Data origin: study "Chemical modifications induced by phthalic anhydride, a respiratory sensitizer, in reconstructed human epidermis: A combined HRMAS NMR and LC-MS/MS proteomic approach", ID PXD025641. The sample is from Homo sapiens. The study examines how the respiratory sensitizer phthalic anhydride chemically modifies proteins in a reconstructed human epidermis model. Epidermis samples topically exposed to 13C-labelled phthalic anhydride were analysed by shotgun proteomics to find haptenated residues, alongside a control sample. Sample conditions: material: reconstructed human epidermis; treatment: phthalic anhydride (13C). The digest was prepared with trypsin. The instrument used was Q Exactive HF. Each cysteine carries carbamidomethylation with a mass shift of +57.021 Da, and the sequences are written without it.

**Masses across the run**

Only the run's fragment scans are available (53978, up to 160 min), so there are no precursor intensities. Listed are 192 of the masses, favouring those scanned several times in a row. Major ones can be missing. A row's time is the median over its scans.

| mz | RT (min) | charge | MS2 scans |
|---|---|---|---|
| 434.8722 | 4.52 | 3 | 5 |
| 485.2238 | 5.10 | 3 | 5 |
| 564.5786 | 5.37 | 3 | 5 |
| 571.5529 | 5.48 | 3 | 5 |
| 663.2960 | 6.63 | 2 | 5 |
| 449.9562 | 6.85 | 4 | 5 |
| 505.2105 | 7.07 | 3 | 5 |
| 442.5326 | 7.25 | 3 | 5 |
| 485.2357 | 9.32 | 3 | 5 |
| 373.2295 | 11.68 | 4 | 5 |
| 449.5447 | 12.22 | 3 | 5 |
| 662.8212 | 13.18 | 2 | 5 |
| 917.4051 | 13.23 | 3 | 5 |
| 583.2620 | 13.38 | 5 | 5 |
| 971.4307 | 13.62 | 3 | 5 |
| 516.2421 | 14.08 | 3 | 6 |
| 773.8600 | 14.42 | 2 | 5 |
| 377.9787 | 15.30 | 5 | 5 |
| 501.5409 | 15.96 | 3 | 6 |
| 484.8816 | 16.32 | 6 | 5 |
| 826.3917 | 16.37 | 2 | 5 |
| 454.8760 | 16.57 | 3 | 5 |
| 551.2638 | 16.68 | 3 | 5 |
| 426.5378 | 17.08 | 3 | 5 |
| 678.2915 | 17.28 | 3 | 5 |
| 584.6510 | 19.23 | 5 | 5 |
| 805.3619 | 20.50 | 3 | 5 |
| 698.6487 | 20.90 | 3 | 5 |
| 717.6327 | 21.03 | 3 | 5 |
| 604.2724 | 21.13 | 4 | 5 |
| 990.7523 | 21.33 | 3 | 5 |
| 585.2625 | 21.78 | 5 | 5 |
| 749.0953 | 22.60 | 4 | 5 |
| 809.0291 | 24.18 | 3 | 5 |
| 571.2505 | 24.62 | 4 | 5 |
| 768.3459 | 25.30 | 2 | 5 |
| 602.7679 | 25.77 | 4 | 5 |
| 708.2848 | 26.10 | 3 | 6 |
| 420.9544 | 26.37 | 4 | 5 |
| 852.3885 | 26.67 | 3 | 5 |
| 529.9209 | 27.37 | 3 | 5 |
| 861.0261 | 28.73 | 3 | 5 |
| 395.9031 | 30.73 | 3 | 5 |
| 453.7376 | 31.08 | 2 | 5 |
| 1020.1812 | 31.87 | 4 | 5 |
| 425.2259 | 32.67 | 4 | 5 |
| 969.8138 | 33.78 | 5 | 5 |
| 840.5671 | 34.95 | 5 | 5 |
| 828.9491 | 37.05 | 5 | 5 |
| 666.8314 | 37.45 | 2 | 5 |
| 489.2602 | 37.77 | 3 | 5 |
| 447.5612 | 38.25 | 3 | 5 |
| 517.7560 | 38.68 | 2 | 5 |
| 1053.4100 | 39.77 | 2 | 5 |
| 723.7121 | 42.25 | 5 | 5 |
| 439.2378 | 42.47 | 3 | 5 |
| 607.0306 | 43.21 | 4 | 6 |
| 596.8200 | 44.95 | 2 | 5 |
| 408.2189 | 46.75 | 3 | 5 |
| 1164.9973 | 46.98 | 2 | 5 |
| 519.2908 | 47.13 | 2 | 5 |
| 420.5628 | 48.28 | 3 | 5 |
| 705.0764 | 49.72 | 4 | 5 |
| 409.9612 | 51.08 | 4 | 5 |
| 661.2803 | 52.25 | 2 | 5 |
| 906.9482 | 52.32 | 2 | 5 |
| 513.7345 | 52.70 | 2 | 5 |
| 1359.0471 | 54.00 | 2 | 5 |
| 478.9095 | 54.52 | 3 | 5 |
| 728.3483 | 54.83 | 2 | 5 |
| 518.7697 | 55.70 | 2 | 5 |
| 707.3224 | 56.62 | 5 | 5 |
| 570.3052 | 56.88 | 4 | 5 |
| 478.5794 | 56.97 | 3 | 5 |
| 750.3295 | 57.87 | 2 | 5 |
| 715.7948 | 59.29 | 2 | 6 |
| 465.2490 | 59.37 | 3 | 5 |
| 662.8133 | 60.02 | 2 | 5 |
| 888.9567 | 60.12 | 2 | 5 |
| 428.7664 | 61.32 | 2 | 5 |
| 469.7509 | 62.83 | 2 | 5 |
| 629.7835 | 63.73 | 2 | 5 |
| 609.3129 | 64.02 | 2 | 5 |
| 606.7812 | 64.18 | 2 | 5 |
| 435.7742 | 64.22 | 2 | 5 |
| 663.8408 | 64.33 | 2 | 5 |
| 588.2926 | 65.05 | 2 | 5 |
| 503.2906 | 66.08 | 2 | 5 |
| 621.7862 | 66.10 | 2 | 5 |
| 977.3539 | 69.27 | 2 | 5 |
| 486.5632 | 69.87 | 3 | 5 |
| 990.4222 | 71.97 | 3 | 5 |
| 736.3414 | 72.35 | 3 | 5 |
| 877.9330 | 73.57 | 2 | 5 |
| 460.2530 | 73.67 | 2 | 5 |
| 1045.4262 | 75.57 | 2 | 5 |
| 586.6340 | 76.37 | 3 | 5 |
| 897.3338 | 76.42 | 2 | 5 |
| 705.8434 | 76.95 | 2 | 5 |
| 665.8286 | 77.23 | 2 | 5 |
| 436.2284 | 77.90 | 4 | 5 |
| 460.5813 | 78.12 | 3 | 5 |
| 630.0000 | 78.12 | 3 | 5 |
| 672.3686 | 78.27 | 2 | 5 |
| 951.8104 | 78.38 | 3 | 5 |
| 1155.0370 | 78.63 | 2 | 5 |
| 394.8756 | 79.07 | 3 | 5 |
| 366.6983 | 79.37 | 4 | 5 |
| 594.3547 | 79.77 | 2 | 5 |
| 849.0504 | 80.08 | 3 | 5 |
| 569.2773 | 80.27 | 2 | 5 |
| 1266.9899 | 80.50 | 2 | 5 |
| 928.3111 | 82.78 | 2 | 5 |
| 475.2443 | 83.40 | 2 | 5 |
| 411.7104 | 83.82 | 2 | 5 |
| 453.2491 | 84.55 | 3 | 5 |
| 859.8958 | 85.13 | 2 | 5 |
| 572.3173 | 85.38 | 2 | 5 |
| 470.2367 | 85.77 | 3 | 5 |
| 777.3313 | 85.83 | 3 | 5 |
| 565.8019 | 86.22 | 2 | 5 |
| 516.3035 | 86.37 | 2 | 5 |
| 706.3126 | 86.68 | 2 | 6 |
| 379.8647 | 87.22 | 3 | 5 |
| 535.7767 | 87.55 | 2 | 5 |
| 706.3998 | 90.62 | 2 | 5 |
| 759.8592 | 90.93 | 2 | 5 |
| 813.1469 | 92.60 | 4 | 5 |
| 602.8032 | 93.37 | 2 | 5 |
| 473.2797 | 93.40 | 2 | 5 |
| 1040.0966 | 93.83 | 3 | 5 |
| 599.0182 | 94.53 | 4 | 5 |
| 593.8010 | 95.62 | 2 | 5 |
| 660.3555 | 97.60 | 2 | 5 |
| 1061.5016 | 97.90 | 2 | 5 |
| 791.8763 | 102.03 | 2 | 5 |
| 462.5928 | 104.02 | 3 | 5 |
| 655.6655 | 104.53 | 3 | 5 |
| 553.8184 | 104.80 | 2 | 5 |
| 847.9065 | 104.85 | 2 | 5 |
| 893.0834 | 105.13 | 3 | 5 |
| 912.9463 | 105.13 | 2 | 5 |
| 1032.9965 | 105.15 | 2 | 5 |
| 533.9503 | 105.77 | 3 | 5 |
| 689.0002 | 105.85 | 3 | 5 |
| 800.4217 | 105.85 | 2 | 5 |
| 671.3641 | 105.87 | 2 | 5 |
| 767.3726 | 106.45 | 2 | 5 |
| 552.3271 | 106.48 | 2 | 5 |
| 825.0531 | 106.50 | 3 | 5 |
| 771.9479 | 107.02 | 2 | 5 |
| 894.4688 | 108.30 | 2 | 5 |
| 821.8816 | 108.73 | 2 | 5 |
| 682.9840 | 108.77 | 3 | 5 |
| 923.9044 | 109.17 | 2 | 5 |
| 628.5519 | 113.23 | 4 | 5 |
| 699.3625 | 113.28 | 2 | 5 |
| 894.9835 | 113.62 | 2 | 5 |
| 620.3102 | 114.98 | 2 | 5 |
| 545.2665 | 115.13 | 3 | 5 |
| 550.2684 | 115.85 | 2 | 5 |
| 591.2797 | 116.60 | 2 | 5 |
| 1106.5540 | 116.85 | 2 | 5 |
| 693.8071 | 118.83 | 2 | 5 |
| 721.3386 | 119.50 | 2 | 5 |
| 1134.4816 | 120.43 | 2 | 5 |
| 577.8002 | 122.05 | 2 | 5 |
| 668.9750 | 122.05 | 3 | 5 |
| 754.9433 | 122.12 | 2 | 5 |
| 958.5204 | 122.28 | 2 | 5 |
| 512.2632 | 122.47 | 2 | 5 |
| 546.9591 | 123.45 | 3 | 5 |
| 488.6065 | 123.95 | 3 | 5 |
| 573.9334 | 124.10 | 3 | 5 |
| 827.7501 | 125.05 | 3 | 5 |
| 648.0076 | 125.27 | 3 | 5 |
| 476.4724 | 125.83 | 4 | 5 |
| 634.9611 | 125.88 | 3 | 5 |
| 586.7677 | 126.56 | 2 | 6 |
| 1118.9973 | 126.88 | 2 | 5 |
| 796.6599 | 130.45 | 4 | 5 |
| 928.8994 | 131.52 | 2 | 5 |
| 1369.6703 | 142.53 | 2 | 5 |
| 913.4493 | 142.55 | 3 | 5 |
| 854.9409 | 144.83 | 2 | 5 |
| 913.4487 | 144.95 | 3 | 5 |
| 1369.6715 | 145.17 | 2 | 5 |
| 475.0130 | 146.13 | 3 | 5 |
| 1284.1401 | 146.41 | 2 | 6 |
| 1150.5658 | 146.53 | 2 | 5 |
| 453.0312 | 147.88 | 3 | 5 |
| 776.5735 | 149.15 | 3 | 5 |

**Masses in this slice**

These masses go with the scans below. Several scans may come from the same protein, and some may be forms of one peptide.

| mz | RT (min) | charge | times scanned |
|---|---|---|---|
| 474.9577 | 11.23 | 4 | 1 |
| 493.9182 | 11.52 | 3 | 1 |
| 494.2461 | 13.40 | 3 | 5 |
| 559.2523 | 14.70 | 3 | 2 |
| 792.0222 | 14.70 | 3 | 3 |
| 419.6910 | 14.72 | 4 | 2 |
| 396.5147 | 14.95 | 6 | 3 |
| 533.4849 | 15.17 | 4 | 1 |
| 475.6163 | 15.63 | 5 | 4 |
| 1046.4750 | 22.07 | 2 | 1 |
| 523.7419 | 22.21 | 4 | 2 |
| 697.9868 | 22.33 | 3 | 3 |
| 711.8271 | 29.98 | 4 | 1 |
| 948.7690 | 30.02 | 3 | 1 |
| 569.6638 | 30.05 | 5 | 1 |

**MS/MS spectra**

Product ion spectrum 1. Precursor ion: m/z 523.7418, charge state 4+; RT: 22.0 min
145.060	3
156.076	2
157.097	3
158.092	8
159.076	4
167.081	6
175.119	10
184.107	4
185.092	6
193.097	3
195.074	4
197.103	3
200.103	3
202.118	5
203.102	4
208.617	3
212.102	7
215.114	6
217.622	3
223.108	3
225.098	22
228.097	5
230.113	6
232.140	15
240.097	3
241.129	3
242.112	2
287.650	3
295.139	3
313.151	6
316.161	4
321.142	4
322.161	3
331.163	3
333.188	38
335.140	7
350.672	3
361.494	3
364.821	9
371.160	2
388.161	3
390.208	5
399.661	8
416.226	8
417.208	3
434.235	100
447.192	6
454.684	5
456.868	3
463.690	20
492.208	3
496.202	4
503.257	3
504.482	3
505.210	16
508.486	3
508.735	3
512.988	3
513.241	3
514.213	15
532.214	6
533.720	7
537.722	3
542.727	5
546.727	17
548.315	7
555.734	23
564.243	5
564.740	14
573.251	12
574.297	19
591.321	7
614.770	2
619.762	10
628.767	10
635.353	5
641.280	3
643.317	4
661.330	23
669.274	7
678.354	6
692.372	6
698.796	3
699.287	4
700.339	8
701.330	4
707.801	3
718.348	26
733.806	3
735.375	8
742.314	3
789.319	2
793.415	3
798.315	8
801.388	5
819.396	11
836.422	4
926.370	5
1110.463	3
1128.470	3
Interpretation: HSYSGHEQTTQTGSR(cit)TTGR
ID confidence: fairly high, 90%
Runners-up: -
Source protein: Filaggrin-2 (FLG2, Q5D862)
Fragment assignments: 145.060 -> internal-SG; 158.092 -> y1-NH3; 159.076 -> internal-TG; 175.119 -> y1; 185.092 -> internal-TT-H2O; 197.103 -> a2; 202.118 -> internal-QT-CO; 203.102 -> internal-TT; 208.617 -> y4-H2O^2; 212.102 -> internal-QT-H2O; 215.114 -> y2-NH3; 217.622 -> y4^2; 225.098 -> b2; 230.113 -> internal-QT; 232.140 -> y2; 287.650 -> y5-NH3^2; 316.161 -> y3-NH3; 331.163 -> y6-NH3^2; 333.188 -> y3; 335.140 -> b6^2; 388.161 -> b3; 399.661 -> b7^2; 416.226 -> y4-H2O; 417.208 -> y4-NH3; 434.235 -> y4; 454.684 -> b8-H2O^2; 463.690 -> b8^2; 505.210 -> b9-H2O^2; 514.213 -> b9^2; 532.214 -> b5; 555.734 -> b10-H2O^2; 564.740 -> b10^2; 574.297 -> y5-NH3; 591.321 -> y5; 619.762 -> b11-H2O^2; 628.767 -> b11^2; 641.280 -> a6; 661.330 -> y6-NH3; 669.274 -> b6; 678.354 -> y6; 698.796 -> b13-H2O^2; 699.287 -> b13-NH3^2; 707.801 -> b13^2; 718.348 -> y7-NH3; 735.375 -> y7; 742.314 -> b14-H2O^2; 798.315 -> b7; 819.396 -> y8-NH3; 836.422 -> y8; 926.370 -> b8; 1110.463 -> b10-H2O; 1128.470 -> b10

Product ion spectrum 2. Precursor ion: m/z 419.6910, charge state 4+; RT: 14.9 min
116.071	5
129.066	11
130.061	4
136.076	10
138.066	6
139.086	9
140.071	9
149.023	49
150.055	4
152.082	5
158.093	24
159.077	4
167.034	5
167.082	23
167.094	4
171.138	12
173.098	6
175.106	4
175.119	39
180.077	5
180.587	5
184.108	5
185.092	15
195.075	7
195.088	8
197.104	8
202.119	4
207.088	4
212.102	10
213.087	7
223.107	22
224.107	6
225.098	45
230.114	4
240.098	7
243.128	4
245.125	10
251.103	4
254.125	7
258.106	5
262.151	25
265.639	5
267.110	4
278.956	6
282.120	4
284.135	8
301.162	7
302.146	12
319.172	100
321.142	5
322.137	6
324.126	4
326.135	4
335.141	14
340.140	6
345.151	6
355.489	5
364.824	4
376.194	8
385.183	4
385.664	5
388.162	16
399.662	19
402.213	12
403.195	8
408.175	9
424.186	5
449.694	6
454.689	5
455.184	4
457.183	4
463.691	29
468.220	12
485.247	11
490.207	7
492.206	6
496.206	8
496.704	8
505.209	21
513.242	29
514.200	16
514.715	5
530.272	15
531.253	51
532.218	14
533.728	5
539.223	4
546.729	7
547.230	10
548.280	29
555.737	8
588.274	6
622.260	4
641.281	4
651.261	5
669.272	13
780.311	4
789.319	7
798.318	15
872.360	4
Against scan 1, this peptide measures about 416.20 Da lighter. Shared peaks include that scan's b3, b5, b6, b6^2, b7, b7^2, b8^2 and y1. Moved by the same mass: scan 1's y6 to 262.151 (y2 here), y7 to 319.172 (y3 here).
Interpretation: HSYSGHEQTTQTGSR
ID confidence: high, 99%
Runners-up: -
Source protein: Filaggrin-2 (FLG2, Q5D862)
Fragment assignments: 136.076 -> imm Y; 158.093 -> y1-NH3; 159.077 -> internal-TG; 167.094 -> internal-GH-CO; 175.119 -> y1; 195.088 -> internal-GH; 197.104 -> a2; 202.119 -> internal-QT-CO; 207.088 -> b2-H2O; 212.102 -> internal-QT-H2O; 223.107 -> internal-SY-CO; 225.098 -> b2; 230.114 -> internal-QT; 240.098 -> internal-EQ-H2O; 245.125 -> y2-NH3; 251.103 -> internal-SY; 258.106 -> internal-EQ; 262.151 -> y2; 265.639 -> y5-H2O^2; 267.110 -> internal-HE; 282.120 -> internal-SGH; 301.162 -> y3-H2O; 302.146 -> y3-NH3; 319.172 -> y3; 326.135 -> b6-H2O^2; 335.141 -> b6^2; 388.162 -> b3; 399.662 -> b7^2; 402.213 -> y4-H2O; 403.195 -> y4-NH3; 454.689 -> b8-H2O^2; 455.184 -> b8-NH3^2; 457.183 -> b4-H2O; 463.691 -> b8^2; 505.209 -> b9-H2O^2; 514.200 -> b5-H2O; 530.272 -> y5-H2O; 531.253 -> y5-NH3; 532.218 -> b5; 548.280 -> y5; 555.737 -> b10-H2O^2; 641.281 -> a6; 651.261 -> b6-H2O; 669.272 -> b6; 780.311 -> b7-H2O; 798.318 -> b7

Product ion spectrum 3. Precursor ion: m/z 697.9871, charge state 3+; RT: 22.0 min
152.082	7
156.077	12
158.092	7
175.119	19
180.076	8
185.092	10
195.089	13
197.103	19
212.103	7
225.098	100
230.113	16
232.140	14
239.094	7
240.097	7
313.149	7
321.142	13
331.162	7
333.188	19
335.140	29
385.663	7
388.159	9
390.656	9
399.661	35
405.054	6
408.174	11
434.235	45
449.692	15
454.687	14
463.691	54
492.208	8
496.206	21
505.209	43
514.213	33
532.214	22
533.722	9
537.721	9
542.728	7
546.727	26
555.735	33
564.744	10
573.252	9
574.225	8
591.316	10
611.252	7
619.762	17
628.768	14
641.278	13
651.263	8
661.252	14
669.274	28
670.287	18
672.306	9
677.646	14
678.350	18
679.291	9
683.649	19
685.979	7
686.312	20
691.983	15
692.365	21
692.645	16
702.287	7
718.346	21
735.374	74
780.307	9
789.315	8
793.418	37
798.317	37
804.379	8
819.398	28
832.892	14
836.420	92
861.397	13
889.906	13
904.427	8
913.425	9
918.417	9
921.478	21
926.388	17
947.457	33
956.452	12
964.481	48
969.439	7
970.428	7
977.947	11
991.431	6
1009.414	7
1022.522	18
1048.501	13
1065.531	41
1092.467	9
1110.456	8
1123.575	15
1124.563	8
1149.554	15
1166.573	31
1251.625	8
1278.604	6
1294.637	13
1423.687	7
The same neutral mass as scan 1, at another charge and at about the same time. Recurring here: scan 1's y1, y2, y3, y4, y5, y6, y7 and y8.
Interpretation: HSYSGHEQTTQTGSR(cit)TTGR
ID confidence: fairly high, 90%
Runners-up: -
Source protein: Filaggrin-2 (FLG2, Q5D862)
Fragment assignments: 158.092 -> y1-NH3; 175.119 -> y1; 195.089 -> internal-GH; 197.103 -> a2; 212.103 -> internal-QT-H2O; 225.098 -> b2; 230.113 -> internal-QT; 232.140 -> y2; 313.149 -> internal-QTT-H2O; 331.162 -> internal-QTT; 333.188 -> y3; 335.140 -> b6^2; 388.159 -> b3; 390.656 -> b7-H2O^2; 399.661 -> b7^2; 434.235 -> y4; 454.687 -> b8-H2O^2; 463.691 -> b8^2; 505.209 -> b9-H2O^2; 514.213 -> b9^2; 532.214 -> b5; 555.735 -> b10-H2O^2; 564.744 -> b10^2; 591.316 -> y5; 619.762 -> b11-H2O^2; 628.768 -> b11^2; 641.278 -> a6; 651.263 -> b6-H2O; 669.274 -> b6; 670.287 -> b12-H2O^2; 678.350 -> y6; 679.291 -> b12^2; 691.983 -> precursor-H2O^3; 718.346 -> y7-NH3; 735.374 -> y7; 780.307 -> b7-H2O; 798.317 -> b7; 819.398 -> y8-NH3; 836.420 -> y8; 947.457 -> y9-NH3; 964.481 -> y9; 969.439 -> y18-NH3^2; 977.947 -> y18^2; 1009.414 -> b9-H2O; 1048.501 -> y10-NH3; 1065.531 -> y10; 1110.456 -> b10-H2O; 1149.554 -> y11-NH3; 1166.573 -> y11; 1294.637 -> y12; 1423.687 -> y13

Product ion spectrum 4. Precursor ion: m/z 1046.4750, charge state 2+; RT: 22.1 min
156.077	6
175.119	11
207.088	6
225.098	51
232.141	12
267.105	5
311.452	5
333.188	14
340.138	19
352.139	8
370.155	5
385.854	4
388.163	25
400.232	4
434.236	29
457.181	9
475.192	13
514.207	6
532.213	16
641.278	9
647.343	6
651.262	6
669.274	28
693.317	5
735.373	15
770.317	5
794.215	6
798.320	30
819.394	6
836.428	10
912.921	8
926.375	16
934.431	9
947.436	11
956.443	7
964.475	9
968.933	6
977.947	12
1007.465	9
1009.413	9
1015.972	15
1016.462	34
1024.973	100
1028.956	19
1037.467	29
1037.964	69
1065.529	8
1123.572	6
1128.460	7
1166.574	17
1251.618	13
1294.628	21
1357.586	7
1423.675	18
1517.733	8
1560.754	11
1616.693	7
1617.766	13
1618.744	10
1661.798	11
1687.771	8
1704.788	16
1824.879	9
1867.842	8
Same neutral mass as scan 1, in a different charge state and at about the same time. Recurring here: scan 1's b9^2, b10, y1, y2, y3, y4, y7 and y8.
Interpretation: HSYSGHEQTTQTGSR(cit)TTGR
ID confidence: fairly high, 90%
Runners-up: -
Source protein: Filaggrin-2 (FLG2, Q5D862)
Fragment assignments: 175.119 -> y1; 207.088 -> b2-H2O; 225.098 -> b2; 232.141 -> y2; 333.188 -> y3; 370.155 -> b3-H2O; 388.163 -> b3; 434.236 -> y4; 457.181 -> b4-H2O; 475.192 -> b4; 514.207 -> b9^2; 532.213 -> b5; 641.278 -> a6; 651.262 -> b6-H2O; 669.274 -> b6; 735.373 -> y7; 770.317 -> a7; 798.320 -> b7; 819.394 -> y8-NH3; 836.428 -> y8; 926.375 -> b8; 934.431 -> y17^2; 964.475 -> y9; 968.933 -> y18-H2O^2; 977.947 -> y18^2; 1009.413 -> b9-H2O; 1037.467 -> precursor-H2O^2; 1037.964 -> precursor-NH3^2; 1065.529 -> y10; 1128.460 -> b10; 1166.574 -> y11; 1294.628 -> y12; 1357.586 -> b12; 1423.675 -> y13; 1560.754 -> y14; 1617.766 -> y15; 1687.771 -> y16-NH3; 1704.788 -> y16; 1867.842 -> y17

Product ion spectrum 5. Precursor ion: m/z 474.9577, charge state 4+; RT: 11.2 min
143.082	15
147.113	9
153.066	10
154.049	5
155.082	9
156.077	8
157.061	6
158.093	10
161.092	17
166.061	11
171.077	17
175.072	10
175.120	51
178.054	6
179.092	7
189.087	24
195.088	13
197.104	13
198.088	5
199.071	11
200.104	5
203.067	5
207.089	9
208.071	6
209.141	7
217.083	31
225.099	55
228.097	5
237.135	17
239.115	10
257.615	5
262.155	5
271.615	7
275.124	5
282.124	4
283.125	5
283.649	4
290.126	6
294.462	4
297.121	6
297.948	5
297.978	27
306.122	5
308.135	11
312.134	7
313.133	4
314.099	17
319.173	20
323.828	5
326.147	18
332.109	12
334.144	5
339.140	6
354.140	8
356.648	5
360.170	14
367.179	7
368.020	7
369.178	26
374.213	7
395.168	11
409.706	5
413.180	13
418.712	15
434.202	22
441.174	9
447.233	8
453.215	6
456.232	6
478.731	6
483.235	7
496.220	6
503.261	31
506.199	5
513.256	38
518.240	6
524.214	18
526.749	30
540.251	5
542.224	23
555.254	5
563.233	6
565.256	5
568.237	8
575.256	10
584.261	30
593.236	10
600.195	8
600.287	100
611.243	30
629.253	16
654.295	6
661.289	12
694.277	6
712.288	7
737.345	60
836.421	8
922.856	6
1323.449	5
Interpretation: TSHSESTDSEVHSGGSHR
ID confidence: high, 99%
Runners-up: -
Source protein: Filaggrin-2 (FLG2, Q5D862)
Fragment assignments: 158.093 -> y1-NH3; 161.092 -> a2; 171.077 -> b2-H2O; 175.072 -> internal-DS-CO; 175.120 -> y1; 189.087 -> b2; 197.104 -> internal-SH-CO; 198.088 -> b4-H2O^2; 199.071 -> internal-SE-H2O; 203.067 -> internal-DS; 207.089 -> b4^2; 209.141 -> internal-VH-CO; 217.083 -> internal-SE; 225.099 -> internal-SH; 237.135 -> internal-VH; 271.615 -> b5^2; 306.122 -> b6-H2O^2; 308.135 -> b3-H2O; 312.134 -> internal-SHS; 314.099 -> internal-DSE-H2O; 326.147 -> b3; 332.109 -> internal-DSE; 339.140 -> internal-HSGG; 354.140 -> internal-HSE; 356.648 -> b7-H2O^2; 360.170 -> y7-H2O^2; 369.178 -> y7^2; 395.168 -> b4-H2O; 409.706 -> y8-H2O^2; 413.180 -> b4; 418.712 -> y8^2; 441.174 -> internal-SHSE; 456.232 -> y4; 483.235 -> y9^2; 496.220 -> y5-NH3; 513.256 -> y5; 518.240 -> y10-NH3^2; 524.214 -> b5-H2O; 526.749 -> y10^2; 542.224 -> b5; 575.256 -> y11-H2O^2; 584.261 -> y11^2; 600.287 -> y6; 611.243 -> b6-H2O; 629.253 -> b6; 712.288 -> b7-H2O; 737.345 -> y7; 836.421 -> y8

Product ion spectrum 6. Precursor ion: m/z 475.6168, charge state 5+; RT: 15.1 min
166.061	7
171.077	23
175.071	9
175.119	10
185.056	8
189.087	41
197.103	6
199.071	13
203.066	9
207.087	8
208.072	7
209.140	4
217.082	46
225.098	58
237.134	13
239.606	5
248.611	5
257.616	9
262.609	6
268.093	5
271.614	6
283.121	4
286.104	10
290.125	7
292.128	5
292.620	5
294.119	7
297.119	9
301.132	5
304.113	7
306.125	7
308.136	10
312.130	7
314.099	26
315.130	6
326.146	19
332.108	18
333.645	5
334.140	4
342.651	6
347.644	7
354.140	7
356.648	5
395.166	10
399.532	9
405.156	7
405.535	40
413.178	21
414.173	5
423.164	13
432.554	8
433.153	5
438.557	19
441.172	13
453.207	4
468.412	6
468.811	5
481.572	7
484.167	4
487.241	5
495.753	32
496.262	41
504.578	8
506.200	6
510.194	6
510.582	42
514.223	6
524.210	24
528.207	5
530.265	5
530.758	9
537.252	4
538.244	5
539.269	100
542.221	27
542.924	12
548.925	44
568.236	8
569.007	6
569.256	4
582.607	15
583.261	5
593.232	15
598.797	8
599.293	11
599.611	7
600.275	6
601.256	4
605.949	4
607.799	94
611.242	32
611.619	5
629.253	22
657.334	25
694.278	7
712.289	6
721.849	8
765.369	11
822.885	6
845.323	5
Compared with scan 5, the neutral mass is about 477.25 Da heavier. Recurring here: that scan's b2, b3, b4, b5, b5^2, b6 and y1. Shifted by that mass, divided by the ion's charge: that scan's y7^2 to 607.799 (y11^2 here), y8^2 to 657.334 (y12^2 here), y9^2 to 721.849 (y13^2 here), y10^2 to 765.369 (y14^2 here), y11^2 to 822.885 (y15^2 here).
Interpretation: TSHSESTDSEVHSGGSHRPHSR
ID confidence: high, 99%
Runners-up: -
Source protein: Filaggrin-2 (FLG2, Q5D862)
Fragment assignments: 171.077 -> b2-H2O; 175.071 -> internal-DS-CO; 175.119 -> y1; 185.056 -> internal-DS-H2O; 189.087 -> b2; 197.103 -> internal-SH-CO; 199.071 -> internal-SE-H2O; 203.066 -> internal-DS; 207.087 -> internal-SH-H2O; 209.140 -> internal-VH-CO; 217.082 -> internal-SE; 225.098 -> internal-SH; 237.134 -> internal-VH; 262.609 -> b5-H2O^2; 271.614 -> b5^2; 286.104 -> internal-SES-H2O; 294.119 -> internal-SHS-H2O; 304.113 -> internal-SES; 306.125 -> b6-H2O^2; 308.136 -> b3-H2O; 312.130 -> internal-SHS; 314.099 -> internal-DSE-H2O; 315.130 -> b6^2; 326.146 -> b3; 332.108 -> internal-DSE; 354.140 -> internal-HSE; 356.648 -> b7-H2O^2; 395.166 -> b4-H2O; 405.535 -> y11^3; 413.178 -> b4; 423.164 -> b8^2; 438.557 -> y12^3; 441.172 -> internal-SHSE; 453.207 -> internal-SEVH; 481.572 -> y13^3; 487.241 -> y9-NH3^2; 495.753 -> y9^2; 496.262 -> y4; 510.582 -> y14^3; 514.223 -> a5; 524.210 -> b5-H2O; 530.265 -> y10-H2O^2; 530.758 -> y10-NH3^2; 539.269 -> y10^2; 542.221 -> b5; 548.925 -> y15^3; 582.607 -> y16^3; 598.797 -> y11-H2O^2; 599.293 -> y11-H2O^2 isotope; 601.256 -> a6; 607.799 -> y11^2; 611.242 -> b6-H2O; 611.619 -> y17^3; 629.253 -> b6; 657.334 -> y12^2; 712.289 -> b7-H2O; 721.849 -> y13^2; 765.369 -> y14^2; 822.885 -> y15^2; 845.323 -> b8

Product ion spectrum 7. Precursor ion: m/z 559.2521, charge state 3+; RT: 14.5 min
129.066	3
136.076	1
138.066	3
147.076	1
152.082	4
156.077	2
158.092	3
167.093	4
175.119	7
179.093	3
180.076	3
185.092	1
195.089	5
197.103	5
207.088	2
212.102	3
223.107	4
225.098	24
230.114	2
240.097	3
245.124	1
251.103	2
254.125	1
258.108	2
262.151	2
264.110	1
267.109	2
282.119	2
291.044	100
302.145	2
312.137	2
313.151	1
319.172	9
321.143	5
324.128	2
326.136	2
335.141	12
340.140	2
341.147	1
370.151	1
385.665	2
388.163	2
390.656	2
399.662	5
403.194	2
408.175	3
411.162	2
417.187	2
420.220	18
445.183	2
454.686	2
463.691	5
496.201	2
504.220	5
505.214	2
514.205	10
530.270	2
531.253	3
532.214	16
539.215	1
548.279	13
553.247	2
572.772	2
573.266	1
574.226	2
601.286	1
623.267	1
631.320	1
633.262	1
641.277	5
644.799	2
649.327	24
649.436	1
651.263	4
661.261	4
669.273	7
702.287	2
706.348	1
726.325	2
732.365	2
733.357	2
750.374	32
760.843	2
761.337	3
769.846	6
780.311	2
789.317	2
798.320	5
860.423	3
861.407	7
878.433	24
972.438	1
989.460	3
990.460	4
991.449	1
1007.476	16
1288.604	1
The same neutral mass as scan 2, at another charge and at about the same time. Shared peaks include scan 2's b6^2, b7, b7^2, b8^2, y1, y2, y3 and y5.
Interpretation: HSYSGHEQTTQTGSR
ID confidence: high, 99%
Runners-up: -
Source protein: Filaggrin-2 (FLG2, Q5D862)
Fragment assignments: 136.076 -> imm Y; 158.092 -> y1-NH3; 167.093 -> internal-GH-CO; 175.119 -> y1; 195.089 -> internal-GH; 197.103 -> a2; 207.088 -> b2-H2O; 212.102 -> internal-QT-H2O; 223.107 -> internal-SY-CO; 225.098 -> b2; 230.114 -> internal-QT; 240.097 -> internal-EQ-H2O; 245.124 -> y2-NH3; 251.103 -> internal-SY; 258.108 -> internal-EQ; 262.151 -> y2; 264.110 -> internal-SGH-H2O; 267.109 -> internal-HE; 282.119 -> internal-SGH; 302.145 -> y3-NH3; 319.172 -> y3; 324.128 -> internal-GHE; 326.136 -> b6-H2O^2; 335.141 -> b6^2; 370.151 -> b3-H2O; 388.163 -> b3; 390.656 -> b7-H2O^2; 399.662 -> b7^2; 403.194 -> y4-NH3; 411.162 -> internal-SGHE; 420.220 -> y4; 445.183 -> internal-YSGH; 454.686 -> b8-H2O^2; 463.691 -> b8^2; 504.220 -> a5; 505.214 -> b9-H2O^2; 514.205 -> b5-H2O; 530.270 -> y5-H2O; 531.253 -> y5-NH3; 532.214 -> b5; 548.279 -> y5; 553.247 -> precursor-H2O^3; 572.772 -> y10^2; 601.286 -> y11^2; 631.320 -> y6-H2O; 641.277 -> a6; 644.799 -> y12^2; 649.327 -> y6; 651.263 -> b6-H2O; 669.273 -> b6; 726.325 -> y13^2; 732.365 -> y7-H2O; 750.374 -> y7; 760.843 -> y14-H2O^2; 761.337 -> y14-NH3^2; 769.846 -> y14^2; 780.311 -> b7-H2O; 798.320 -> b7; 860.423 -> y8-H2O; 861.407 -> y8-NH3; 878.433 -> y8; 989.460 -> y9-H2O; 990.460 -> y9-H2O isotope; 1007.476 -> y9

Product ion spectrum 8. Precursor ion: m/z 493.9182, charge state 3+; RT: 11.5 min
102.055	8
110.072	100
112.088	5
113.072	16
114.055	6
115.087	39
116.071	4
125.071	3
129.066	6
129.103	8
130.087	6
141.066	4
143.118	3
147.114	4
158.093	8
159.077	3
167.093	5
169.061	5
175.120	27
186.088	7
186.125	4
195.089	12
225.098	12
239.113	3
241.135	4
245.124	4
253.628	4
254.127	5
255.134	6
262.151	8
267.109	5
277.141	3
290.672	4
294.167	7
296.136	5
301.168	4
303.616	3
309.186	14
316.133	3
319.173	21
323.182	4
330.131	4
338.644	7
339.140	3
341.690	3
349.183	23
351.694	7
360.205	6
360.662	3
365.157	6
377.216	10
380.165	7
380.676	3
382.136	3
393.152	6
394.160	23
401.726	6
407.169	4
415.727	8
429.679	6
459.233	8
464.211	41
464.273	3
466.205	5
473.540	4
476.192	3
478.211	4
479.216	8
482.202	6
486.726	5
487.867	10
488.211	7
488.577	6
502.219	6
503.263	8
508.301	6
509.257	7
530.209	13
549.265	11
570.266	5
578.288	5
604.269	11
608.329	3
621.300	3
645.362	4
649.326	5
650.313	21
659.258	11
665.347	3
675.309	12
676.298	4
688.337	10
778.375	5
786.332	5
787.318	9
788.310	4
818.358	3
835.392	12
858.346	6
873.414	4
Interpretation: HRITHGQTGDTTR
ID confidence: high, 99%
Runners-up: -
Source protein: Filaggrin-2 (FLG2, Q5D862)
Fragment assignments: 110.072 -> imm H; 112.088 -> imm R-NH3; 158.093 -> y1-NH3; 175.120 -> y1; 277.141 -> b2-NH3; 294.167 -> b2; 296.136 -> internal-THG; 323.182 -> b5^2; 351.694 -> b6^2; 377.216 -> y3; 415.727 -> b7^2; 478.211 -> y9-NH3^2; 486.726 -> y9^2; 508.301 -> b4; 549.265 -> y5; 645.362 -> b5; 650.313 -> y6; 778.375 -> y7; 818.358 -> y8-NH3; 835.392 -> y8

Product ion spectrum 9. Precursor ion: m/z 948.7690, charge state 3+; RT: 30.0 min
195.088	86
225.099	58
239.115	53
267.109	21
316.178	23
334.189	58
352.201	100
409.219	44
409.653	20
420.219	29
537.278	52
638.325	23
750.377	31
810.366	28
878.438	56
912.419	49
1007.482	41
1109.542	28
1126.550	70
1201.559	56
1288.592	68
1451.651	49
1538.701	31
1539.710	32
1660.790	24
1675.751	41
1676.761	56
Interpretation: ITHGQTGDTTRHSYSGHEQTTQTGSR via the M+1 peak
ID confidence: fairly high, 95%
Runners-up: -
Source protein: Filaggrin-2 (FLG2, Q5D862)
Fragment assignments: 195.088 -> internal-HG; 225.099 -> internal-HS; 239.115 -> internal-TH; 267.109 -> internal-HE; 334.189 -> b3-H2O; 352.201 -> b3; 409.219 -> b4; 420.219 -> y4; 537.278 -> b5; 638.325 -> b6; 750.377 -> y7; 810.366 -> b8; 878.438 -> y8; 1007.482 -> y9; 1201.559 -> y11; 1288.592 -> y12; 1451.651 -> y13; 1538.701 -> y14; 1539.710 -> y14 isotope; 1675.751 -> y15; 1676.761 -> y15 isotope

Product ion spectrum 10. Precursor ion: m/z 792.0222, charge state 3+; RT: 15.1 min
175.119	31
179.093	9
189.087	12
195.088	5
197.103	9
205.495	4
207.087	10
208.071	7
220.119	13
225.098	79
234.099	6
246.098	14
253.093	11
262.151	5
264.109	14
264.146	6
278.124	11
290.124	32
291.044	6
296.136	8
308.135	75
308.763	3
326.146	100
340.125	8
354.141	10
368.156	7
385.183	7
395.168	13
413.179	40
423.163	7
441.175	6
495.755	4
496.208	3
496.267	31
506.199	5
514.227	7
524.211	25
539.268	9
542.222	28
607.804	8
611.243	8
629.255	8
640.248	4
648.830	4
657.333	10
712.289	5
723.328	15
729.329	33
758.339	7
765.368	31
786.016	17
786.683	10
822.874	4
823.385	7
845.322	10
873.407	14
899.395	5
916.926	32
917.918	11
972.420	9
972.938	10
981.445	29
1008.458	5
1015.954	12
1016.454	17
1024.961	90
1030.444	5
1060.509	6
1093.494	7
Same neutral mass as scan 6, in a different charge state and at about the same time. Recurring here: that scan's y1, y4, y9^2, y10^2, y11^2, y12^2, y14^2 and y15^2.
Interpretation: TSHSESTDSEVHSGGSHRPHSR
ID confidence: high, 99%
Runners-up: -
Source protein: Filaggrin-2 (FLG2, Q5D862)
Fragment assignments: 175.119 -> y1; 189.087 -> b2; 197.103 -> internal-SH-CO; 207.087 -> internal-SH-H2O; 225.098 -> internal-SH; 262.151 -> y2; 308.135 -> b3-H2O; 326.146 -> b3; 354.141 -> internal-HSE; 385.183 -> a4; 395.168 -> b4-H2O; 413.179 -> b4; 423.163 -> b8^2; 441.175 -> internal-SHSE; 495.755 -> y9^2; 496.267 -> y4; 514.227 -> a5; 524.211 -> b5-H2O; 539.268 -> y10^2; 542.222 -> b5; 607.804 -> y11^2; 611.243 -> b6-H2O; 629.255 -> b6; 657.333 -> y12^2; 712.289 -> b7-H2O; 729.329 -> y20^3; 758.339 -> y21^3; 765.368 -> y14^2; 786.016 -> precursor-H2O^3; 822.874 -> y15^2; 845.322 -> b8; 873.407 -> y16^2; 916.926 -> y17^2; 972.938 -> y18-NH3^2; 981.445 -> y18^2; 1015.954 -> y19-H2O^2; 1016.454 -> y19-NH3^2; 1024.961 -> y19^2; 1060.509 -> y10-NH3; 1093.494 -> y20^2

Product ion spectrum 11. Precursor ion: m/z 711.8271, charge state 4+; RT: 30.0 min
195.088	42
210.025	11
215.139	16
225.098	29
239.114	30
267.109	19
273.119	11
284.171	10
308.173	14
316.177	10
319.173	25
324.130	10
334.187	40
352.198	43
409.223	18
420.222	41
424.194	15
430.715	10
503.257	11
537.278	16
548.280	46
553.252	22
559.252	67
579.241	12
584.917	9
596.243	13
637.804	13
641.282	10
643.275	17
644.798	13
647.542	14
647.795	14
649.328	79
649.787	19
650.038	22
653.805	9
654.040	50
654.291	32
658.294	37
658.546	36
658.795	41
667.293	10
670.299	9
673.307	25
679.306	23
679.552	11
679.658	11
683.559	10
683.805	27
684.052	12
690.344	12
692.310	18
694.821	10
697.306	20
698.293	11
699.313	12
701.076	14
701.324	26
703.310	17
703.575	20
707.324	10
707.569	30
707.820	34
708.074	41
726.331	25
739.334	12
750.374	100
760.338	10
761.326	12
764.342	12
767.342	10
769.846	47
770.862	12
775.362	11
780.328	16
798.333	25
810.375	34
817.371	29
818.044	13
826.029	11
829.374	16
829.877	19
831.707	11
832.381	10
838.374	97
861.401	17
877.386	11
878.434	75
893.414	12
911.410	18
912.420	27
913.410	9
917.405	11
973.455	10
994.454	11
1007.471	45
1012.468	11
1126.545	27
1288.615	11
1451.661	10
Relative to scan 7, the neutral mass is about 1168.54 Da heavier. Recurring here: that scan's y5, y6, y7, y8, y9, y12^2, y13^2 and y14^2.
Interpretation: ITHGQTGDTTR(cit)HSYSGHEQTTQTGSR
ID confidence: fairly high, 90%
Runners-up: -
Source protein: Filaggrin-2 (FLG2, Q5D862)
Fragment assignments: 195.088 -> internal-HG; 215.139 -> b2; 225.098 -> internal-HS; 239.114 -> internal-TH; 267.109 -> internal-HE; 319.173 -> y3; 324.130 -> internal-GHE; 334.187 -> b3-H2O; 352.198 -> b3; 409.223 -> b4; 420.222 -> y4; 424.194 -> internal-THGQ; 430.715 -> y8-H2O^2; 537.278 -> b5; 548.280 -> y5; 559.252 -> y15^3; 644.798 -> y12^2; 649.328 -> y6; 653.805 -> b12^2; 658.294 -> y24^4; 658.546 -> y24^4 isotope; 658.795 -> y24^4 2nd isotope; 683.559 -> y25^4; 683.805 -> y25^4 isotope; 684.052 -> y25^4 2nd isotope; 707.324 -> precursor-H2O^4; 707.569 -> precursor-NH3^4; 707.820 -> precursor-NH3^4 isotope; 708.074 -> precursor-NH3^4 2nd isotope; 726.331 -> y13^2; 750.374 -> y7; 761.326 -> y14-NH3^2; 769.846 -> y14^2; 810.375 -> b8; 829.374 -> y15-H2O^2; 829.877 -> y15-H2O^2 isotope; 831.707 -> y23^3; 838.374 -> y15^2; 861.401 -> y8-NH3; 877.386 -> y24^3; 878.434 -> y8; 893.414 -> b9-H2O; 994.454 -> b10-H2O; 1007.471 -> y9; 1012.468 -> b10; 1288.615 -> b12-H2O; 1451.661 -> y13

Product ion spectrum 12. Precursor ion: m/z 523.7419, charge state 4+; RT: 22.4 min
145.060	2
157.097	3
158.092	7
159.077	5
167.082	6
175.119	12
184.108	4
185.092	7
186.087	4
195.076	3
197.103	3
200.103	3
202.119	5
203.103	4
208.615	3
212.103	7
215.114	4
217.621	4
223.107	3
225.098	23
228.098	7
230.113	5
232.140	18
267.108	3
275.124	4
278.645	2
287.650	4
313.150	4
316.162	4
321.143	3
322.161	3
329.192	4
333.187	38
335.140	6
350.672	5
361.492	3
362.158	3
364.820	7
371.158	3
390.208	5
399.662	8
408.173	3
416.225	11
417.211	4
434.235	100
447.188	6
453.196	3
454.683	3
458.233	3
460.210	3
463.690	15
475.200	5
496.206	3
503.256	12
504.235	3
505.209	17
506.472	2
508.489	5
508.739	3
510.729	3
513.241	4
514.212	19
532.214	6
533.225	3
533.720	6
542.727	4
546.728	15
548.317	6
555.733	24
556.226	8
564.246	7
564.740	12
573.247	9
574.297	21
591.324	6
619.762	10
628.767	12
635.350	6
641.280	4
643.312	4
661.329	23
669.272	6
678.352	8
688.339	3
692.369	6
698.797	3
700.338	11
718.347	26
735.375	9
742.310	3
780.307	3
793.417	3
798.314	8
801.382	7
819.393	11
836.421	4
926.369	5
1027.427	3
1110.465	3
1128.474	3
Same precursor as scan 1 and at about the same time. The peaks in common include that scan's y2, y3, y4, y4^2, y5, y6, y7 and y8.
Interpretation: HSYSGHEQTTQTGSR(cit)TTGR
ID confidence: fairly high, 90%
Runners-up: -
Source protein: Filaggrin-2 (FLG2, Q5D862)
Fragment assignments: 145.060 -> internal-SG; 158.092 -> y1-NH3; 159.077 -> internal-TG; 175.119 -> y1; 185.092 -> internal-TT-H2O; 197.103 -> a2; 202.119 -> internal-QT-CO; 203.103 -> internal-TT; 208.615 -> y4-H2O^2; 212.103 -> internal-QT-H2O; 215.114 -> y2-NH3; 217.621 -> y4^2; 225.098 -> b2; 230.113 -> internal-QT; 232.140 -> y2; 267.108 -> internal-HE; 287.650 -> y5-NH3^2; 316.162 -> y3-NH3; 322.161 -> y9^3; 333.187 -> y3; 335.140 -> b6^2; 399.662 -> b7^2; 416.225 -> y4-H2O; 417.211 -> y4-NH3; 434.235 -> y4; 453.196 -> b12^3; 454.683 -> b8-H2O^2; 463.690 -> b8^2; 505.209 -> b9-H2O^2; 514.212 -> b9^2; 532.214 -> b5; 555.733 -> b10-H2O^2; 556.226 -> b10-NH3^2; 564.740 -> b10^2; 574.297 -> y5-NH3; 591.324 -> y5; 619.762 -> b11-H2O^2; 628.767 -> b11^2; 641.280 -> a6; 661.329 -> y6-NH3; 669.272 -> b6; 678.352 -> y6; 698.797 -> b13-H2O^2; 718.347 -> y7-NH3; 735.375 -> y7; 742.310 -> b14-H2O^2; 780.307 -> b7-H2O; 798.314 -> b7; 819.393 -> y8-NH3; 836.421 -> y8; 926.369 -> b8; 1027.427 -> b9; 1110.465 -> b10-H2O; 1128.474 -> b10

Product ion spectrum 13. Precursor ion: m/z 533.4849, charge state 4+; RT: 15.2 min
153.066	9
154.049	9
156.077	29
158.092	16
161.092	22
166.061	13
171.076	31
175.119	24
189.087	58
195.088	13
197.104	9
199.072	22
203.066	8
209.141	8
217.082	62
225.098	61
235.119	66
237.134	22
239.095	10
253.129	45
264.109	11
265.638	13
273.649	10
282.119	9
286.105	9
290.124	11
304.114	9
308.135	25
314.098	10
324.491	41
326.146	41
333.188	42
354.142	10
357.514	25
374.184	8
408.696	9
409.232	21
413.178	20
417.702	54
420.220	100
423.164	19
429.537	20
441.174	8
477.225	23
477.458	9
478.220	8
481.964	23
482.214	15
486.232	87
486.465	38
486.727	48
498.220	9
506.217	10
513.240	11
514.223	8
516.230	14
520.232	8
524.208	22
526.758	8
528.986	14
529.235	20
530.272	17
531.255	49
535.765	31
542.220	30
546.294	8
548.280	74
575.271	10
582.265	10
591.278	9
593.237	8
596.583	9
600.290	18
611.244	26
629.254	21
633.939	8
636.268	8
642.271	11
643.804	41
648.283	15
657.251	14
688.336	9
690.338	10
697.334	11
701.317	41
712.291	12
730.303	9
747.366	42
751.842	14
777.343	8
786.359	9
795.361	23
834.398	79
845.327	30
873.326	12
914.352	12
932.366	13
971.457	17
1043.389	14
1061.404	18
Against scan 5, the neutral mass is about 234.11 Da heavier. Recurring here: that scan's b2, b3, b4, b5 and b6. Moved by the same mass: scan 5's y1 to 409.232 (y3 here), y4 to 690.338 (y6 here), y5 to 747.366 (y7 here), y6 to 834.398 (y8 here), y7 to 971.457 (y9 here).
Interpretation: TSHSESTDSEVHSGGSHRPH
ID confidence: high, 99%
Runners-up: -
Source protein: Filaggrin-2 (FLG2, Q5D862)
Fragment assignments: 156.077 -> y1; 161.092 -> a2; 171.076 -> b2-H2O; 189.087 -> b2; 197.104 -> internal-SH-CO; 199.072 -> internal-SE-H2O; 203.066 -> internal-DS; 209.141 -> internal-VH-CO; 217.082 -> internal-SE; 225.098 -> internal-SH; 235.119 -> y2-H2O; 237.134 -> internal-VH; 253.129 -> y2; 264.109 -> internal-HSG-H2O; 273.649 -> y4^2; 282.119 -> internal-HSG; 286.105 -> internal-SES-H2O; 304.114 -> internal-SES; 308.135 -> b3-H2O; 324.491 -> y9^3; 326.146 -> b3; 354.142 -> internal-HSE; 357.514 -> y10^3; 374.184 -> y7^2; 408.696 -> y8-H2O^2; 409.232 -> y3; 413.178 -> b4; 417.702 -> y8^2; 423.164 -> b8^2; 429.537 -> y12^3; 441.174 -> internal-SHSE; 477.225 -> y9-H2O^2; 486.232 -> y9^2; 486.465 -> y18^4; 514.223 -> a5; 524.208 -> b5-H2O; 526.758 -> y10-H2O^2; 528.986 -> precursor-H2O^4; 529.235 -> precursor-NH3^4; 535.765 -> y10^2; 542.220 -> b5; 546.294 -> y4; 591.278 -> y11-H2O^2; 600.290 -> y11^2; 611.244 -> b6-H2O; 629.254 -> b6; 643.804 -> y12^2; 648.283 -> y18^3; 690.338 -> y6; 701.317 -> y13^2; 712.291 -> b7-H2O; 730.303 -> b7; 747.366 -> y7; 751.842 -> y14^2; 786.359 -> y15-H2O^2; 795.361 -> y15^2; 834.398 -> y8; 845.327 -> b8; 914.352 -> b9-H2O; 932.366 -> b9; 971.457 -> y9; 1043.389 -> b10-H2O; 1061.404 -> b10

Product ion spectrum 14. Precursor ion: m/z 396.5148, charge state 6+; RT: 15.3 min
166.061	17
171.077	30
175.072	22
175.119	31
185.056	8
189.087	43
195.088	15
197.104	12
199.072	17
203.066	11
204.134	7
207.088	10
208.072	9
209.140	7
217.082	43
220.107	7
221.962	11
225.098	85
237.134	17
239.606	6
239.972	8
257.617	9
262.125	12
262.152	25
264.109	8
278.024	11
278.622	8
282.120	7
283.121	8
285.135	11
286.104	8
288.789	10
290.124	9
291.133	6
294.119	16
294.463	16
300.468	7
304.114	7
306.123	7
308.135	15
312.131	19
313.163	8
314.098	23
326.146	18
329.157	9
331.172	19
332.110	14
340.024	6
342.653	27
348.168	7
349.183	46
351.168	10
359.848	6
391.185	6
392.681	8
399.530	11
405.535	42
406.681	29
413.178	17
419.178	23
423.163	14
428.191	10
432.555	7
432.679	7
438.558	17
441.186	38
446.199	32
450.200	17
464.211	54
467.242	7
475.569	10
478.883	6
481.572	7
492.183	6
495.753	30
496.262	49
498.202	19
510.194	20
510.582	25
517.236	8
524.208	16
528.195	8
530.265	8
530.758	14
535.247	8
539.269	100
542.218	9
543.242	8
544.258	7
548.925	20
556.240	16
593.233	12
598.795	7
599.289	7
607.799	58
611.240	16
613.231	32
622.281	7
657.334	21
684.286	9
The same neutral mass as scan 10, at another charge and at about the same time. Shared peaks include that scan's b8^2, y1, y2, y4, y9^2, y10^2, y11^2 and y12^2.
Interpretation: TSHSESTDSEVHSGGSHRPHSR
ID confidence: high, 99%
Runners-up: -
Source protein: Filaggrin-2 (FLG2, Q5D862)
Fragment assignments: 171.077 -> b2-H2O; 175.119 -> y1; 189.087 -> b2; 262.152 -> y2; 264.109 -> internal-HSG-H2O; 282.120 -> internal-HSG; 286.104 -> internal-SES-H2O; 294.119 -> internal-SHS-H2O; 304.114 -> internal-SES; 306.123 -> b6-H2O^2; 308.135 -> b3-H2O; 312.131 -> internal-SHS; 314.098 -> internal-DSE-H2O; 326.146 -> b3; 332.110 -> internal-DSE; 359.848 -> y10^3; 405.535 -> y11^3; 413.178 -> b4; 423.163 -> b8^2; 438.558 -> y12^3; 467.242 -> y8^2; 481.572 -> y13^3; 495.753 -> y9^2; 496.262 -> y4; 510.582 -> y14^3; 524.208 -> b5-H2O; 530.265 -> y10-H2O^2; 530.758 -> y10-NH3^2; 539.269 -> y10^2; 542.218 -> b5; 548.925 -> y15^3; 598.795 -> y11-H2O^2; 599.289 -> y11-NH3^2; 607.799 -> y11^2; 611.240 -> b6-H2O; 657.334 -> y12^2

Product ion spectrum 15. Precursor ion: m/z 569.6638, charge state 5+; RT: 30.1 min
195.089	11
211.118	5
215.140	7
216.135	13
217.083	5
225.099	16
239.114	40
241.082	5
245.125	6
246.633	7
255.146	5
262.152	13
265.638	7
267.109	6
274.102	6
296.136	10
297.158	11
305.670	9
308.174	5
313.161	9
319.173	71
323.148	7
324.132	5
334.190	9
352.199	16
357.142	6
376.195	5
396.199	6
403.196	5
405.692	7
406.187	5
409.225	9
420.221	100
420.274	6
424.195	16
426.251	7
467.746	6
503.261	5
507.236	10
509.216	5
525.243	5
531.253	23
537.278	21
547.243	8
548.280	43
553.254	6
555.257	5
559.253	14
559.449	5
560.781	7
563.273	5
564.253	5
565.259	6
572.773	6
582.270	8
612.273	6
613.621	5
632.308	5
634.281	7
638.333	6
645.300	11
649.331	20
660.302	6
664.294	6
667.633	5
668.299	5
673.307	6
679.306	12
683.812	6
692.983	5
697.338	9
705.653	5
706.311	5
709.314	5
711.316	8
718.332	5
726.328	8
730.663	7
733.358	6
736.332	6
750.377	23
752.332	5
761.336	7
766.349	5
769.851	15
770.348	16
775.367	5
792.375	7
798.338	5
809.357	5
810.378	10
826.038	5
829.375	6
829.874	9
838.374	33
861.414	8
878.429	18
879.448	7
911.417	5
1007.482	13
Same neutral mass as scan 11, at another charge and at about the same time. Recurring here: scan 11's y6, y7, y8, y9, y13^2, y14^2, y15^2 and y15^3.
Interpretation: ITHGQTGDTTR(cit)HSYSGHEQTTQTGSR
ID confidence: fairly high, 90%
Runners-up: -
Source protein: Filaggrin-2 (FLG2, Q5D862)
Fragment assignments: 195.089 -> internal-HG; 211.118 -> internal-TH-CO; 215.140 -> b2; 217.083 -> internal-DT; 225.099 -> internal-HS; 239.114 -> internal-TH; 245.125 -> y2-NH3; 262.152 -> y2; 265.638 -> y5-H2O^2; 267.109 -> internal-HE; 296.136 -> internal-THG; 319.173 -> y3; 323.148 -> internal-HGQ; 324.132 -> internal-GHE; 334.190 -> b3-H2O; 352.199 -> b3; 396.199 -> internal-TR(cit)H; 403.196 -> y4-NH3; 405.692 -> b8^2; 409.225 -> b4; 420.221 -> y4; 424.195 -> internal-THGQ; 531.253 -> y5-NH3; 537.278 -> b5; 548.280 -> y5; 559.253 -> y15^3; 564.253 -> y10-NH3^2; 572.773 -> y10^2; 632.308 -> y6-NH3; 638.333 -> b6; 645.300 -> y17^3; 649.331 -> y6; 697.338 -> b13^2; 726.328 -> y13^2; 733.358 -> y7-NH3; 736.332 -> y20^3; 750.377 -> y7; 761.336 -> y14-NH3^2; 766.349 -> b21^3; 769.851 -> y14^2; 770.348 -> b14-NH3^2; 792.375 -> b8-H2O; 810.378 -> b8; 829.375 -> y15-H2O^2; 829.874 -> y15-NH3^2; 838.374 -> y15^2; 861.414 -> y8-NH3; 878.429 -> y8; 911.417 -> b9; 1007.482 -> y9

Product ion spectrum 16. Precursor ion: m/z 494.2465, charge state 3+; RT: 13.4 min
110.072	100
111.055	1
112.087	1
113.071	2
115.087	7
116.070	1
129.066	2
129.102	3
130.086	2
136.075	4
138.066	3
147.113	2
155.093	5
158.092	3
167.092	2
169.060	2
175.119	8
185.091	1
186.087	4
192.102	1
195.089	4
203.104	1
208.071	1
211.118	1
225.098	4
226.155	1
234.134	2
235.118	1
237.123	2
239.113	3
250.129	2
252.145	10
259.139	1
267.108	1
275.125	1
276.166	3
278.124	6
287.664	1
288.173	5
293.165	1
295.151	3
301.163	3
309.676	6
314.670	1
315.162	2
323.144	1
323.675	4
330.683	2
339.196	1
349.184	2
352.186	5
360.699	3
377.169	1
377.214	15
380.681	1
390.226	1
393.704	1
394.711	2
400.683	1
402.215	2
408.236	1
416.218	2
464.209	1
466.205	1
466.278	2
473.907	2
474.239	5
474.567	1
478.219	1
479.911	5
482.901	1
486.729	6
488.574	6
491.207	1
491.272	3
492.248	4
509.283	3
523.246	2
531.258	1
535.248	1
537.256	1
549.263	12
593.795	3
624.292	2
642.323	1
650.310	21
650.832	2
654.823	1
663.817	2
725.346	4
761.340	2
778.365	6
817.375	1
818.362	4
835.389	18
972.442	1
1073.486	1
Compared with scan 8, the neutral mass is about 0.98 Da heavier. Shared peaks include that scan's y1, y3, y5, y6, y7, y8 and y9^2. Shifted by that mass, divided by the ion's charge: that scan's b2 to 295.151, b4 to 509.283, b5^2 to 323.675, b6^2 to 352.186, b7^2 to 416.218.
Interpretation: HR(cit)ITHGQTGDTTR
ID confidence: fairly high, 90%
Runners-up: -
Source protein: Filaggrin-2 (FLG2, Q5D862)
Fragment assignments: 110.072 -> imm H; 112.087 -> imm R-NH3; 158.092 -> y1-NH3; 167.092 -> internal-HG-CO; 175.119 -> y1; 185.091 -> internal-TT-H2O; 186.087 -> internal-GQ; 195.089 -> internal-HG; 203.104 -> internal-TT; 211.118 -> internal-TH-CO; 239.113 -> internal-TH; 259.139 -> y2-NH3; 276.166 -> y2; 278.124 -> b2-NH3; 295.151 -> b2; 314.670 -> b5-H2O^2; 315.162 -> b5-NH3^2; 323.144 -> internal-HGQ; 323.675 -> b5^2; 352.186 -> b6^2; 377.214 -> y3; 380.681 -> y7-H2O^2; 390.226 -> b3-H2O; 408.236 -> b3; 416.218 -> b7^2; 478.219 -> y9-NH3^2; 486.729 -> y9^2; 488.574 -> precursor-NH3^3; 491.272 -> b4-H2O; 492.248 -> y4; 509.283 -> b4; 531.258 -> y5-H2O; 537.256 -> y10^2; 549.263 -> y5; 593.795 -> y11^2; 650.310 -> y6; 663.817 -> y12-NH3^2; 761.340 -> y7-NH3; 778.365 -> y7; 817.375 -> y8-H2O; 818.362 -> y8-NH3; 835.389 -> y8; 972.442 -> y9; 1073.486 -> y10

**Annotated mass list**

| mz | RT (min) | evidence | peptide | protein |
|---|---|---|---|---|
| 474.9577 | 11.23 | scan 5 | TSHSESTDSEVHSGGSHR | FLG2 |
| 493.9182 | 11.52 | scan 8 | HRITHGQTGDTTR | FLG2 |
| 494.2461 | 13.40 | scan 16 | HR(cit)ITHGQTGDTTR | FLG2 |
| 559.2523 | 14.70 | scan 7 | HSYSGHEQTTQTGSR | FLG2 |
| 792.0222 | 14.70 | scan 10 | TSHSESTDSEVHSGGSHRPHSR | FLG2 |
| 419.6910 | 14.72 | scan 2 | HSYSGHEQTTQTGSR | FLG2 |
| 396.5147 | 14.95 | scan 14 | TSHSESTDSEVHSGGSHRPHSR | FLG2 |
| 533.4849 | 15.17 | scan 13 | TSHSESTDSEVHSGGSHRPH | FLG2 |
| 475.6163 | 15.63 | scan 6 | TSHSESTDSEVHSGGSHRPHSR | FLG2 |
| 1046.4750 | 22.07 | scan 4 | HSYSGHEQTTQTGSR(cit)TTGR | FLG2 |
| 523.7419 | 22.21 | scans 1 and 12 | HSYSGHEQTTQTGSR(cit)TTGR | FLG2 |
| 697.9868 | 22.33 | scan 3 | HSYSGHEQTTQTGSR(cit)TTGR | FLG2 |
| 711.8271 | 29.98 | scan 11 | ITHGQTGDTTR(cit)HSYSGHEQTTQTGSR | FLG2 |
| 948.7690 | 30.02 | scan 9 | ITHGQTGDTTRHSYSGHEQTTQTGSR via the M+1 peak | FLG2 |
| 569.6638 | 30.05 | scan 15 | ITHGQTGDTTR(cit)HSYSGHEQTTQTGSR | FLG2 |

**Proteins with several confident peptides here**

- Scans 1, 2, 3, 4, 5, 6, 7, 8, 9, 10, 11, 12, 13, 14, 15 and 16: 7 peptides of Filaggrin-2 (FLG2, Q5D862). These scans cover residues 1540-1571 and 1574-1595 of its 2391 residues.